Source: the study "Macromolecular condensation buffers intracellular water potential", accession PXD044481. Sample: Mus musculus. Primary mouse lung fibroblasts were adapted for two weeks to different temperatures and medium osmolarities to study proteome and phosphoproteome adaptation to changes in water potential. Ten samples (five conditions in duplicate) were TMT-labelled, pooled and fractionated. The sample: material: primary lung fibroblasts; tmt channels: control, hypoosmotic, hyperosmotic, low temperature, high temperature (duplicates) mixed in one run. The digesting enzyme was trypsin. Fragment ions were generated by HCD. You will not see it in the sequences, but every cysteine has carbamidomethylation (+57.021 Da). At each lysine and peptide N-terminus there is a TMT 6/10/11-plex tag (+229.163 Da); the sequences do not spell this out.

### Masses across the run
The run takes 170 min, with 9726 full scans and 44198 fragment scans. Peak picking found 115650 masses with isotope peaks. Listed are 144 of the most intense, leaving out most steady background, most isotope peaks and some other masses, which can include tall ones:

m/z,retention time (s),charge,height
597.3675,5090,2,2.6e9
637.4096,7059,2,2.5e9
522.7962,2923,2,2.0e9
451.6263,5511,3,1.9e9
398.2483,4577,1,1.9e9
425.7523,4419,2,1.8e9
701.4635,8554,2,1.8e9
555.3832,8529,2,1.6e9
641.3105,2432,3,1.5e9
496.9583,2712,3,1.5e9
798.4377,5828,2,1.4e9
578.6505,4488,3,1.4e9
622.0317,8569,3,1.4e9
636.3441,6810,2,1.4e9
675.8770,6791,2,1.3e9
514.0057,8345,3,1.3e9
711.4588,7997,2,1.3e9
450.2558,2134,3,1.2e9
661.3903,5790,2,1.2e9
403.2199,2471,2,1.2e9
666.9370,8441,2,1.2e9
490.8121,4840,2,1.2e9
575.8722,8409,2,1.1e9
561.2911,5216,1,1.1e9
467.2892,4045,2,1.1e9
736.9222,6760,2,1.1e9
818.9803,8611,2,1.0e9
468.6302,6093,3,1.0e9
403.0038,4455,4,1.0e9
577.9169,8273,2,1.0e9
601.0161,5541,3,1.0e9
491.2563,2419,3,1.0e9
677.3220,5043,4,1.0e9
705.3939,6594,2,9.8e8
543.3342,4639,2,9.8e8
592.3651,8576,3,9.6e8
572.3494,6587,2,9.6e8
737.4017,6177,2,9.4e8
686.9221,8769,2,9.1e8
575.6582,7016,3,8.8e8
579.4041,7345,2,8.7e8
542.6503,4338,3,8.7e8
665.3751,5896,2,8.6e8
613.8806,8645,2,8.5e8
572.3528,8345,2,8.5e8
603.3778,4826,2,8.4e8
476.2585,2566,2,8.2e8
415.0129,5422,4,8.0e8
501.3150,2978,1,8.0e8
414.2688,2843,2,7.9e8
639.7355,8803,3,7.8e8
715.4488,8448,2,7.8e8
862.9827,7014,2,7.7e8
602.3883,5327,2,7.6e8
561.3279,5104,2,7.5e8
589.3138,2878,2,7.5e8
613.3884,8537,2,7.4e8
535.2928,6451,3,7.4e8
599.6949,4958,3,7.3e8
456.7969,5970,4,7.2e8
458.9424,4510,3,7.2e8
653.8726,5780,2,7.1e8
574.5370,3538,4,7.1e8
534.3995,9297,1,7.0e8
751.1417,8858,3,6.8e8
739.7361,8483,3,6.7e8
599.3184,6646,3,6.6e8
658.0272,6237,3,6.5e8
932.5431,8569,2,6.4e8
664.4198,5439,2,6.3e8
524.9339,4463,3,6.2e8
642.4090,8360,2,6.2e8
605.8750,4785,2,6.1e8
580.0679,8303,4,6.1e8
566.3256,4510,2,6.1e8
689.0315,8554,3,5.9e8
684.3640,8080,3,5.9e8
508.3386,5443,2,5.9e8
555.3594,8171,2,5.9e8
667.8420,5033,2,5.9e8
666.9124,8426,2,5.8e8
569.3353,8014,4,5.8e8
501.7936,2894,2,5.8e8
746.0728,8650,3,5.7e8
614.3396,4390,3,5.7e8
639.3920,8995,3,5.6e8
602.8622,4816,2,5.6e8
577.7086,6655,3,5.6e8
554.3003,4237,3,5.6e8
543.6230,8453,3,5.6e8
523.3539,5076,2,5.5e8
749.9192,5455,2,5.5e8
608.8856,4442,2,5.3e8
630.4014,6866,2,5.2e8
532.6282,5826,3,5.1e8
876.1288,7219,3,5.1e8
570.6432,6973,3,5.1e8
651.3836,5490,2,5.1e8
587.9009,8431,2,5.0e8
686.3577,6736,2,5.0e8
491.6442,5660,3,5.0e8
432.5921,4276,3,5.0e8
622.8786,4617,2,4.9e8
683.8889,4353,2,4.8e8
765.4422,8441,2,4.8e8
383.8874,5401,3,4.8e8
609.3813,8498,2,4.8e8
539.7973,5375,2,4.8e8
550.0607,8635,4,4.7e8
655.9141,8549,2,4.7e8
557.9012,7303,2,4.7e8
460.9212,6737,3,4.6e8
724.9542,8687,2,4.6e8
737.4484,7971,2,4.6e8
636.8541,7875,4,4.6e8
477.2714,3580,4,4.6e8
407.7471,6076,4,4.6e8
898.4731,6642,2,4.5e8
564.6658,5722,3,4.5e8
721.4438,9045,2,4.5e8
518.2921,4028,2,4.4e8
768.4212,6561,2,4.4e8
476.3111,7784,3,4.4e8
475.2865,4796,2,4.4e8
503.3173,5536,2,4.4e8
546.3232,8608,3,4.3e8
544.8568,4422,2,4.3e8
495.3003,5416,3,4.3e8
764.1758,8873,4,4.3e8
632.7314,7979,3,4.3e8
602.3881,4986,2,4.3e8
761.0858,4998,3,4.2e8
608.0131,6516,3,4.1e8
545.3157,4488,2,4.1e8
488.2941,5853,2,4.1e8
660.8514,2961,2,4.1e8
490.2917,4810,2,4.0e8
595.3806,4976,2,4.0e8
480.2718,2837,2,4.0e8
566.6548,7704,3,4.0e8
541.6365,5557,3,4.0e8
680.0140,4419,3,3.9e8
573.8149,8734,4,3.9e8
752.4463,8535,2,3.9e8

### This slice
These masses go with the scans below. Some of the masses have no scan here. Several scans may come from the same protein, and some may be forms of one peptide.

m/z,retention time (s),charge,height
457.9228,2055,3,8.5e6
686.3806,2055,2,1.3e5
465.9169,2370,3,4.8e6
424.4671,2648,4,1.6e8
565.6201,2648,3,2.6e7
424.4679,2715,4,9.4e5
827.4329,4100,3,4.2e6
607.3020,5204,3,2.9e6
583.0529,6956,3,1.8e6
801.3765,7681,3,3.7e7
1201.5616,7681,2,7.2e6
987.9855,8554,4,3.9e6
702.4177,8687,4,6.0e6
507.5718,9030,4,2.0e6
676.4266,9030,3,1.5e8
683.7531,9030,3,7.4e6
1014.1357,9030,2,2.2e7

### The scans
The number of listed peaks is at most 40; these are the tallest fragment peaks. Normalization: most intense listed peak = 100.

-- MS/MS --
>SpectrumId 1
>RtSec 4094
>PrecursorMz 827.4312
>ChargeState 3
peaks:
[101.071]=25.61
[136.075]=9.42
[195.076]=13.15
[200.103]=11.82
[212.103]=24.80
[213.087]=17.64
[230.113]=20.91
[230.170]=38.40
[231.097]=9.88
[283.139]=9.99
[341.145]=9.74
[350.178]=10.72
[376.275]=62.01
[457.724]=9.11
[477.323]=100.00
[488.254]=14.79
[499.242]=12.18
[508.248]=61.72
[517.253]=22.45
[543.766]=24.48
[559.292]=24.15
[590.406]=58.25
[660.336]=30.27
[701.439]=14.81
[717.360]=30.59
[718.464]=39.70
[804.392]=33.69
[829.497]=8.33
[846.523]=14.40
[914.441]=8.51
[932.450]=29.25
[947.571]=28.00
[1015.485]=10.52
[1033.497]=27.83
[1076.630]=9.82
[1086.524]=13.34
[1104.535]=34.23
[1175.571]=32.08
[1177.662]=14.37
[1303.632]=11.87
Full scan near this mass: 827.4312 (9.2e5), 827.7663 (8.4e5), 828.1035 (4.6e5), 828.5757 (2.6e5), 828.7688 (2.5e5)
Proposed sequence: EEATGSQTAAQTETQQLTK
Match probability: 99%
Competing matches: nothing close
From: FXYD domain-containing ion transport regulator 5 (Fxyd5, P97808)
Ions assigned: 477.323 y2; 376.275 y1; 590.406 y3; 718.464 y4; 230.170 tag ion; 1104.535 b9; 804.392 b6; 1175.571 b10; 717.360 b5; 660.336 b4; 932.450 b7; 947.571 y6; 1033.497 b8; 101.071 immonium Q; 212.103 internal QT-H2O; 559.292 b3; 230.113 internal QT; 213.087 internal TE-H2O; 701.439 y4-NH3; 488.254 b2; 846.523 y5; 1177.662 y8; 1086.524 b9-H2O; 1303.632 b11; 200.103 internal AQ; 1015.485 b8-H2O; 231.097 internal TE; 914.441 b7-H2O; 829.497 y5-NH3

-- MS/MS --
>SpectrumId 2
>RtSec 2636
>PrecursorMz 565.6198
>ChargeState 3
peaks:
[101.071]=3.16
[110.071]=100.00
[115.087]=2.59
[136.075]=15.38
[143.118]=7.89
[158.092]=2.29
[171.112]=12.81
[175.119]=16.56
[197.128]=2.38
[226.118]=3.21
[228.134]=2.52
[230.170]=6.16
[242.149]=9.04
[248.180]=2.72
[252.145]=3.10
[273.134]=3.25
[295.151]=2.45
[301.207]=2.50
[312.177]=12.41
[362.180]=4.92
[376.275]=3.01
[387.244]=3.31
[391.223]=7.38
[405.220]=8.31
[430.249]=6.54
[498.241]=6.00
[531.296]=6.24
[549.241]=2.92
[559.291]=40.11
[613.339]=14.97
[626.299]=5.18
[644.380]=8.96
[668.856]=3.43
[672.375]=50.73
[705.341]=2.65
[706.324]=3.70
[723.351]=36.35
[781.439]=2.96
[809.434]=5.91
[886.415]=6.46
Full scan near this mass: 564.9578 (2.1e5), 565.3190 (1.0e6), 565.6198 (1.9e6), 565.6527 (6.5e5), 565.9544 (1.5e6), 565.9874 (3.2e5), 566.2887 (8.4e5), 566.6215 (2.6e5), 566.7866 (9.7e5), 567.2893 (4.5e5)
Proposed sequence: AEELHYPQGEHR
Match probability: 99%
Competing matches: nothing close
From: Reticulocalbin-2 (Rcn2, Q8BP92)
Ions assigned: 110.071 immonium H; 672.375 b4; 559.291 b3; 723.351 y6; 175.119 y1; 136.075 immonium Y; 312.177 y2; 644.380 a4; 405.220 b5^2; 430.249 b2; 886.415 y7; 531.296 a3; 230.170 tag ion; 498.241 y4; 809.434 b5; 626.299 y5; 362.180 y6^2; 706.324 y6-NH3; 226.118 internal PQ; 101.071 immonium Q; 781.439 a5; 549.241 internal PQGEH; 705.341 y6-H2O; 301.207 b1; 295.151 y2-NH3; 158.092 y1-NH3

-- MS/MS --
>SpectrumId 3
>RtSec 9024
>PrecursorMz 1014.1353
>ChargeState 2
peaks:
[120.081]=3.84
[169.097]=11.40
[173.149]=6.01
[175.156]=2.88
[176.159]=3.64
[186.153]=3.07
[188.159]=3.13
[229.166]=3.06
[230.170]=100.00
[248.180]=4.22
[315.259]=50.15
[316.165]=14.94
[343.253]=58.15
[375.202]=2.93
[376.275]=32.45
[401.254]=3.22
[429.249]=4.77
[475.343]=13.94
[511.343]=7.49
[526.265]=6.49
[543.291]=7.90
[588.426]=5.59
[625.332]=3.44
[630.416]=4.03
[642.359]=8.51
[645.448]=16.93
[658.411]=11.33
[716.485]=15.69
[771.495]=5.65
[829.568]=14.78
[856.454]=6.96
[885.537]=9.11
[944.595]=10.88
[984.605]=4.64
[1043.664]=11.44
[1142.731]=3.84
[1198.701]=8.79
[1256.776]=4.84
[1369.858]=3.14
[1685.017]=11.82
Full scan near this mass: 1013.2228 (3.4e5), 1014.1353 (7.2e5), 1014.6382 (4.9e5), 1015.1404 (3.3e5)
Proposed sequence: IPAFLNVVDIAGLVK
Match probability: 99%
Competing matches: nothing close
From: Obg-like ATPase 1 (Ola1, Q9CZ30)
Ions assigned: 230.170 tag ion; 343.253 b1; 315.259 a1; 376.275 y1; 645.448 y4; 716.485 y5; 316.165 internal PAF; 829.568 y6; 475.343 y2; 1685.017 y14; 1043.664 y8; 169.097 internal PA; 658.411 b4; 944.595 y7; 885.537 b6; 1198.701 b9; 642.359 internal PAFLNV; 543.291 internal PAFLN; 511.343 b3; 771.495 b5; 588.426 y3; 1256.776 y10; 429.249 internal PAFL; 984.605 b7; 630.416 a4; 120.081 immonium F; 1142.731 y9; 1369.858 y11; 375.202 internal FLN

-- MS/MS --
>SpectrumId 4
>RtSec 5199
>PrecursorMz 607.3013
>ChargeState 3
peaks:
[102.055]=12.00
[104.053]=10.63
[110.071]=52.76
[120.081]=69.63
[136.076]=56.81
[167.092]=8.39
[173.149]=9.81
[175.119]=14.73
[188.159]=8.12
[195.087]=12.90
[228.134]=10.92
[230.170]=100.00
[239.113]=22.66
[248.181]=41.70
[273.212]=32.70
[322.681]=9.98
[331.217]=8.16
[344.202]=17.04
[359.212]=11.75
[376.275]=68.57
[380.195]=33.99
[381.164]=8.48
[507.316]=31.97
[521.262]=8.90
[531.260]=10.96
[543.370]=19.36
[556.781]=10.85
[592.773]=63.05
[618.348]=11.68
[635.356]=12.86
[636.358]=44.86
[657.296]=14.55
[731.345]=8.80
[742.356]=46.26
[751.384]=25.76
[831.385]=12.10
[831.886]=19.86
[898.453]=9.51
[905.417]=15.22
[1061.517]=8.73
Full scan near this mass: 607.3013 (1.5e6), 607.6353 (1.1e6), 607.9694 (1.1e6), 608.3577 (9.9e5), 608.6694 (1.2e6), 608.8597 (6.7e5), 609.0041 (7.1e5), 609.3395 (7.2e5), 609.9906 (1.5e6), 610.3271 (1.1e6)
Proposed sequence: EERDYFDEMK
Match probability: 99%
Competing matches: nothing close
From: Sorting nexin-7 (Snx7, Q9CY18)
Ions assigned: 230.170 tag ion; 120.081 immonium F; 376.275 y1; 592.773 b7^2; 136.076 immonium Y; 742.356 b4-NH3; 636.358 y3; 380.195 b4^2; 507.316 y2; 751.384 y4; 905.417 b5-NH3; 657.296 b8^2; 102.055 immonium E; 359.212 b1; 618.348 y3-H2O; 531.260 y6^2; 104.053 immonium M; 322.681 b3^2; 898.453 y5; 731.345 y9^2; 1061.517 y6; 331.217 a1

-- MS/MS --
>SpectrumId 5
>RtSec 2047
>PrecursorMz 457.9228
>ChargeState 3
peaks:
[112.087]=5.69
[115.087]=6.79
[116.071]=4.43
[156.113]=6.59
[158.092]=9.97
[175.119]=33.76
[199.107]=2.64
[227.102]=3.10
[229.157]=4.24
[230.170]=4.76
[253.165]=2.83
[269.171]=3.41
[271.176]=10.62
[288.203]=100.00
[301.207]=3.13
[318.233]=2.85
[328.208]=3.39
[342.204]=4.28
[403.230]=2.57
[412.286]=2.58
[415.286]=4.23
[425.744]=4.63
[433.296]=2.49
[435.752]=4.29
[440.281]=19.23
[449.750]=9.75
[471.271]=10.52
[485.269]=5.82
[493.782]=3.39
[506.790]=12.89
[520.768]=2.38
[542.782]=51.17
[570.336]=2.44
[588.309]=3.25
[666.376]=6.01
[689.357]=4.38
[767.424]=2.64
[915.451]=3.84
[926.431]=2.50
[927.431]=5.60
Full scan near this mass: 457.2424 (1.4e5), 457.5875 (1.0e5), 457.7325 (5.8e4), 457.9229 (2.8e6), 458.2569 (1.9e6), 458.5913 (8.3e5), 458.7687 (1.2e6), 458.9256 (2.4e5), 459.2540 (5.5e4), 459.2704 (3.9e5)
Proposed sequence: ARPETNADLR
Match probability: 99%
Competing matches: nothing close
From: Nectin-2 (Nectin2, P32507)
Ions assigned: 288.203 y2; 542.782 b8^2; 175.119 y1; 440.281 b2-NH3; 271.176 y2-NH3; 158.092 y1-NH3; 449.750 b6^2; 666.376 b4-NH3; 485.269 b7^2; 112.087 immonium R-NH3; 230.170 tag ion; 689.357 y6; 342.204 b4^2; 229.157 b2^2; 915.451 y8; 269.171 b3-NH3^2; 588.309 y5; 301.207 b1; 227.102 internal PE; 767.424 b5-NH3; 199.107 internal PE-CO; 403.230 y3

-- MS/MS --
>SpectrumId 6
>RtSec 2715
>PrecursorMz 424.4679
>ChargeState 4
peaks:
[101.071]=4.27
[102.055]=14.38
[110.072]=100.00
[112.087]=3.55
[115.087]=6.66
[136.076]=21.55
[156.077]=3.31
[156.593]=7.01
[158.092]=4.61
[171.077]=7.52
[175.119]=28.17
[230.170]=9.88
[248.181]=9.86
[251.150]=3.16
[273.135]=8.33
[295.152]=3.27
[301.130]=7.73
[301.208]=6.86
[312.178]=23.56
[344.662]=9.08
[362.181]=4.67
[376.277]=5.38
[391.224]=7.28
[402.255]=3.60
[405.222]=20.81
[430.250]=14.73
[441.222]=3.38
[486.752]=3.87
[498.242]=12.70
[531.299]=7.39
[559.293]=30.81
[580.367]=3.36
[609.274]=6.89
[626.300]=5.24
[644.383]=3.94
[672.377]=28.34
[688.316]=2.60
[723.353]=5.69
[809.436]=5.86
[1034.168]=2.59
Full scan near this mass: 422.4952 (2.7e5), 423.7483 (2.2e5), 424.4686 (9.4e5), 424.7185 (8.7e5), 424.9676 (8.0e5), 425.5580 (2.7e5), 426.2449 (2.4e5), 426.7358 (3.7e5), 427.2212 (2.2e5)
Same neutral mass as scan 2, at another charge. The peaks in common include scan 2's b5, b5^2, y1, y2, y4, y5, y6 and y6^2.
Proposed sequence: AEELHYPQGEHR
Match probability: 99%
Competing matches: nothing close
From: Reticulocalbin-2 (Rcn2, Q8BP92)
Ions assigned: 110.072 immonium H; 559.293 b3; 672.377 b4; 175.119 y1; 312.178 y2; 136.076 immonium Y; 405.222 b5^2; 430.250 b2; 102.055 immonium E; 498.242 y4; 230.170 tag ion; 273.135 internal HY-CO; 301.130 internal HY; 531.299 a3; 156.593 y2^2; 609.274 y5-NH3; 301.208 b1; 809.436 b5; 723.353 y6; 626.300 y5; 362.181 y6^2; 158.092 y1-NH3; 101.071 immonium Q; 644.383 a4; 486.752 b6^2; 402.255 a2; 112.087 immonium R-NH3; 441.222 y3; 295.152 y2-NH3; 251.150 internal LH

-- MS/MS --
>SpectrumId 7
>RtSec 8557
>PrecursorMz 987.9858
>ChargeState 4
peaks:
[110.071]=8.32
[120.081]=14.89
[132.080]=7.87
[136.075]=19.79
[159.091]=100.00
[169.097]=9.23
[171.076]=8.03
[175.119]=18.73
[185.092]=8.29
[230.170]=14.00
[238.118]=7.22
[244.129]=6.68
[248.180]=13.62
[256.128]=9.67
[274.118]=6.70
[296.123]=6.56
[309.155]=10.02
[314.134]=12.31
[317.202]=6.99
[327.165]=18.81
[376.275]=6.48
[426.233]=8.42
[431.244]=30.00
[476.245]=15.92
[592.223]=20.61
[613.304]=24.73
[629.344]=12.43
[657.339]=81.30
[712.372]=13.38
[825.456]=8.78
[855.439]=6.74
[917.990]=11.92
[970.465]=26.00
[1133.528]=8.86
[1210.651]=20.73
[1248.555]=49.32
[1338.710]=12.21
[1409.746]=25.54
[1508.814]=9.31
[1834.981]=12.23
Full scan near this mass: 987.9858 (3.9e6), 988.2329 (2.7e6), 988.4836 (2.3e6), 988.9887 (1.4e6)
Proposed sequence: SNPEPTDYDWSTTSGVFPASAVAQGSQLLVHSVDR selected as M+1
Match probability: 99%
Competing matches: nothing close
From: Nectin-2 (Nectin2, P32507)
Ions assigned: 159.091 immonium W; 657.339 b4; 1248.555 b9; 431.244 b2; 970.465 b7; 1409.746 y13; 613.304 y5; 1210.651 y11; 592.223 internal PTDYD; 136.075 immonium Y; 327.165 internal PASA; 175.119 y1; 476.245 y4; 120.081 immonium F; 230.170 tag ion; 712.372 y6; 629.344 a4; 314.134 internal PTD; 1834.981 y18; 1338.710 y12; 917.990 y18^2; 256.128 internal PAS; 1508.814 y14; 169.097 internal PA; 1133.528 b8; 825.456 y7; 426.233 internal PASAV; 110.071 immonium H; 238.118 internal PAS-H2O; 317.202 b1; 855.439 b6; 274.118 internal WS; 244.129 internal SGV; 296.123 internal PTD-H2O

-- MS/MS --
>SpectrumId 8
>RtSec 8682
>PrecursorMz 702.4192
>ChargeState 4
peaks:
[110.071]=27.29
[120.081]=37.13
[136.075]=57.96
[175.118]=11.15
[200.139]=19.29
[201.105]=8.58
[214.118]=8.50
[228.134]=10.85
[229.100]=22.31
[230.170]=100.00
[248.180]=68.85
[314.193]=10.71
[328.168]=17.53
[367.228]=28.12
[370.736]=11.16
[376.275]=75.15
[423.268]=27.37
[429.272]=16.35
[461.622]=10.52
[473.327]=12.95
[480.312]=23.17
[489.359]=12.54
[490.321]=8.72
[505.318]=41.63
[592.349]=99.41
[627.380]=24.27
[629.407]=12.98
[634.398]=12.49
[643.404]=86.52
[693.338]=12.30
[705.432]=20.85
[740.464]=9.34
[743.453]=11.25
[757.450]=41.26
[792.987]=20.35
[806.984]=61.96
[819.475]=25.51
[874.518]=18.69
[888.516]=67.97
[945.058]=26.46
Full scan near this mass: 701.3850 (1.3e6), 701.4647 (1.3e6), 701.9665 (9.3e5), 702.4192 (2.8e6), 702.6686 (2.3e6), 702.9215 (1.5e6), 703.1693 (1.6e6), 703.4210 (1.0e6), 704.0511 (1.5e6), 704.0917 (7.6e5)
Proposed sequence: HLFLTSKPMVYLVNLSEK
Match probability: 99%
Competing matches: nothing close
From: Obg-like ATPase 1 (Ola1, Q9CZ30)
Ions assigned: 230.170 tag ion; 592.349 y3; 643.404 b7^2; 376.275 y1; 888.516 b11^2; 806.984 b10^2; 136.075 immonium Y; 505.318 y2; 757.450 b9^2; 120.081 immonium F; 367.228 b1; 110.071 immonium H; 945.058 b12^2; 819.475 y5; 627.380 b3; 480.312 b2; 229.100 internal PM; 705.432 y4; 200.139 internal NL-CO; 328.168 internal PMV; 429.272 b7^3; 634.398 b7-H2O^2; 370.736 b4^2; 228.134 internal NL; 314.193 b3^2; 461.622 b8^3; 740.464 b4; 201.105 internal PM-CO; 214.118 internal VN

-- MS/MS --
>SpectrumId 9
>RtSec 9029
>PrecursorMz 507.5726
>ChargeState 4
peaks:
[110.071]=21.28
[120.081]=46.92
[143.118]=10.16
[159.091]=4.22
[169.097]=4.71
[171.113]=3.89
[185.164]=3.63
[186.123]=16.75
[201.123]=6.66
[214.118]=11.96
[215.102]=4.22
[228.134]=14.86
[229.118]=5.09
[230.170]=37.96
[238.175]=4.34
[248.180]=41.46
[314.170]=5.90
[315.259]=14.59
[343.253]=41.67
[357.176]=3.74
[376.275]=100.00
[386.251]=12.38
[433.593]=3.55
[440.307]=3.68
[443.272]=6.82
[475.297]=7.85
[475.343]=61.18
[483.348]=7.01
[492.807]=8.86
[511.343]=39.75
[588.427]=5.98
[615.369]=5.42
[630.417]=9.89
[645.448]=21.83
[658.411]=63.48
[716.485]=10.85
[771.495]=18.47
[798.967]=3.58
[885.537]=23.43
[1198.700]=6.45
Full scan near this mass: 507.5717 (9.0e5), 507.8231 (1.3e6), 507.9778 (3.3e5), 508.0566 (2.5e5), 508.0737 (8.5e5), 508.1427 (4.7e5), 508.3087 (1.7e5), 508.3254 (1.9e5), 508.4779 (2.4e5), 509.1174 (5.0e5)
Same neutral mass as scan 3, at another charge and at about the same time. The peaks in common include scan 3's b5, b6, b9, y1, y2, y3, y4 and y5.
Proposed sequence: IPAFLNVVDIAGLVK
Match probability: 99%
Competing matches: nothing close
From: Obg-like ATPase 1 (Ola1, Q9CZ30)
Ions assigned: 376.275 y1; 658.411 b4; 475.343 y2; 120.081 immonium F; 343.253 b1; 511.343 b3; 230.170 tag ion; 885.537 b6; 645.448 y4; 771.495 b5; 186.123 internal NV-CO; 228.134 internal LN; 315.259 a1; 214.118 internal NV; 716.485 y5; 143.118 internal GL-CO; 630.417 a4; 483.348 a3; 201.123 internal DI-CO; 1198.700 b9; 588.427 y3; 314.170 internal VVD; 229.118 internal DI; 169.097 internal PA; 238.175 y2^2; 215.102 internal VD; 171.113 internal GL; 357.176 internal DIAG; 440.307 b2

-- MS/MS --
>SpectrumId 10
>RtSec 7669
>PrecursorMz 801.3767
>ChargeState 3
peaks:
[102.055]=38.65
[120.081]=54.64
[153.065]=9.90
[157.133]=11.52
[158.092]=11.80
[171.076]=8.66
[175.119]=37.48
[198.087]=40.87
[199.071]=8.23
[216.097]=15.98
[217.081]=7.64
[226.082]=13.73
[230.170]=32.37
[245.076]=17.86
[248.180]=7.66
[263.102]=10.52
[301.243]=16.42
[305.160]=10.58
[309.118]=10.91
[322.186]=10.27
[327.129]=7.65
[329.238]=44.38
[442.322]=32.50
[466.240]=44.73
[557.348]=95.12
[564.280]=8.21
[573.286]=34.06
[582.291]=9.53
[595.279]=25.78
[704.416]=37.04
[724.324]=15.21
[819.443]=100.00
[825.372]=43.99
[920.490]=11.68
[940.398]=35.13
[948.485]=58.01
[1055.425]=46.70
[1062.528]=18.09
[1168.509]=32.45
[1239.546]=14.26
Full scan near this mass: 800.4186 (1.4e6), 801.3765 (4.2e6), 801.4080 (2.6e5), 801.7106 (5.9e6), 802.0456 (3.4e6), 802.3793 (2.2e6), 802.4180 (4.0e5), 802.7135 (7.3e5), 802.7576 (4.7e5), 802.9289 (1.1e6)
Proposed sequence: VIDFDENTALDDTEEGSFR
Match probability: 99%
Competing matches: nothing close
From: Reticulocalbin-2 (Rcn2, Q8BP92)
Ions assigned: 819.443 b5; 557.348 b3; 948.485 b6; 120.081 immonium F; 1055.425 y9; 466.240 y4; 329.238 b1; 825.372 y7; 198.087 internal NT-H2O; 102.055 immonium E; 175.119 y1; 704.416 b4; 940.398 y8; 442.322 b2; 1168.509 y10; 230.170 tag ion; 595.279 y5; 1062.528 b7; 245.076 internal DE; 301.243 a1; 216.097 internal NT; 724.324 y6; 1239.546 y11; 158.092 y1-NH3; 920.490 a6; 305.160 y2-NH3; 263.102 internal DF; 322.186 y2; 199.071 internal DT-H2O; 217.081 internal DT

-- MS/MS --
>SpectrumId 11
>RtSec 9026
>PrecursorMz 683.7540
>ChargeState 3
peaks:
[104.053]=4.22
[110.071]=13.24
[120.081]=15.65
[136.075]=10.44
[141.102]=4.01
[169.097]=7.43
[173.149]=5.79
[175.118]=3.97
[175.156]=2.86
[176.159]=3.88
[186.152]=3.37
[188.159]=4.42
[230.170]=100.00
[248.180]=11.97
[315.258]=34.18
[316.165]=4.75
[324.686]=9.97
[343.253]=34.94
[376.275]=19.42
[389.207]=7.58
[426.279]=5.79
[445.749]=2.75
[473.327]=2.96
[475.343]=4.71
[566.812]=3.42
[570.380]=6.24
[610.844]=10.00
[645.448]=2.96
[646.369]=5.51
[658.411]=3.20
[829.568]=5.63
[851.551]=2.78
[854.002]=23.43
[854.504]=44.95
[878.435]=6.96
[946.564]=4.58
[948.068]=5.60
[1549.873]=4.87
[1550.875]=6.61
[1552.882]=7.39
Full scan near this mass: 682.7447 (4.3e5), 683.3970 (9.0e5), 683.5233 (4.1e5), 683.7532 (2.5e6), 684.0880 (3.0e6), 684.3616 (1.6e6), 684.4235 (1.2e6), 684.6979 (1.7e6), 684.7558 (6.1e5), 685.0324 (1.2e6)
Proposed sequence: IPAFLNVVDIAGLVK plus a sodium ion in place of a proton (+21.982 Da), site not determined
Match probability: 40%
Competing matches: nothing close
From: Obg-like ATPase 1 (Ola1, Q9CZ30), if the peptide is right
Ions assigned: 230.170 tag ion; 854.504 y14^2 isotope; 343.253 b1; 315.258 a1; 854.002 y14^2; 376.275 y1; 120.081 immonium F; 829.568 y6; 316.165 internal PAF; 475.343 y2; 658.411 b4; 645.448 y4

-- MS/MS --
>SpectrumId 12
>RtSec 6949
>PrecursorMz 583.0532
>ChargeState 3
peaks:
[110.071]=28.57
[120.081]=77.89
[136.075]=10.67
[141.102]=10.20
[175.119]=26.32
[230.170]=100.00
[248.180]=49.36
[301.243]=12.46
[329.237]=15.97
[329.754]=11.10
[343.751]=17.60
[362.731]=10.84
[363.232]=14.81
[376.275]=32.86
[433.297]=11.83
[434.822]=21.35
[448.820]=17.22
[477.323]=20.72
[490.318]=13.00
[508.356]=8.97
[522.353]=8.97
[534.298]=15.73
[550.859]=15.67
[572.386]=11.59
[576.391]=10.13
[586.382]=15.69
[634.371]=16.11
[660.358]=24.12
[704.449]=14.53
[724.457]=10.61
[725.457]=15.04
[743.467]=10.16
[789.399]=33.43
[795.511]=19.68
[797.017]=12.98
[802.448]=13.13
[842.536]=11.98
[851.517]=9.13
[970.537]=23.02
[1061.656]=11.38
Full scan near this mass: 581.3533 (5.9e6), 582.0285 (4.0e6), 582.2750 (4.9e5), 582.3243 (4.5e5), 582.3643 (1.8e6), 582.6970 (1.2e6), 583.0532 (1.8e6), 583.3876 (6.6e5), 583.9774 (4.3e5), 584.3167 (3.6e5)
Proposed sequence: VGFPLKLTGK
Match probability: 98%
Competing matches: nothing close
From: Apolipoprotein B-100 (Apob, E9Q414)
Ions assigned: 230.170 tag ion; 120.081 immonium F; 376.275 y1; 329.237 b1; 550.859 b6^2; 725.457 b5-H2O; 301.243 a1; 433.297 y2; 743.467 b5

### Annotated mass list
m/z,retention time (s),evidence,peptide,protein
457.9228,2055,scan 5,ARPETNADLR,Nectin2
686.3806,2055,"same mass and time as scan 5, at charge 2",ARPETNADLR,Nectin2
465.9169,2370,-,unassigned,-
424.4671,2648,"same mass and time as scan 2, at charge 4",AEELHYPQGEHR,Rcn2
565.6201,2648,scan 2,AEELHYPQGEHR,Rcn2
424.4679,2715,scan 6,AEELHYPQGEHR,Rcn2
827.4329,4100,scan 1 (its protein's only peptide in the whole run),EEATGSQTAAQTETQQLTK,Fxyd5 (rests on one peptide)
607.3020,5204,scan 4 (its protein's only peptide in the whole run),EERDYFDEMK,Snx7 (rests on one peptide)
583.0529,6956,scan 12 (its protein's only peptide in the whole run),VGFPLKLTGK,Apob (rests on one peptide)
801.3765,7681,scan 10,VIDFDENTALDDTEEGSFR,Rcn2
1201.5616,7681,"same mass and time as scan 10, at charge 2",VIDFDENTALDDTEEGSFR,Rcn2
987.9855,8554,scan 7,SNPEPTDYDWSTTSGVFPASAVAQGSQLLVHSVDR selected as M+1,Nectin2
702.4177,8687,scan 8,HLFLTSKPMVYLVNLSEK,Ola1
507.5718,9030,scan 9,IPAFLNVVDIAGLVK,Ola1
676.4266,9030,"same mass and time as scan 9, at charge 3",IPAFLNVVDIAGLVK,Ola1
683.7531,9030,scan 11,IPAFLNVVDIAGLVK + a sodium ion in place of a proton (+21.982 Da) (site open) (only a guess),"Ola1, if the peptide is right"
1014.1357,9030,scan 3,IPAFLNVVDIAGLVK,Ola1

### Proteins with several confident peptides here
- Scans 2, 6 and 10: 2 peptides of Reticulocalbin-2 (Rcn2, Q8BP92). These scans cover residues 28-39 and 133-151 of its 320 residues.
- Scans 3, 8 and 9: 2 peptides of Obg-like ATPase 1 (Ola1, Q9CZ30). These scans cover residues 84-98 and 217-234 of its 396 residues. Scan 11 may belong here too.
- Scans 5 and 7: 2 peptides of Nectin-2 (Nectin2, P32507). These scans cover residues 103-112 and 278-312 of its 530 residues.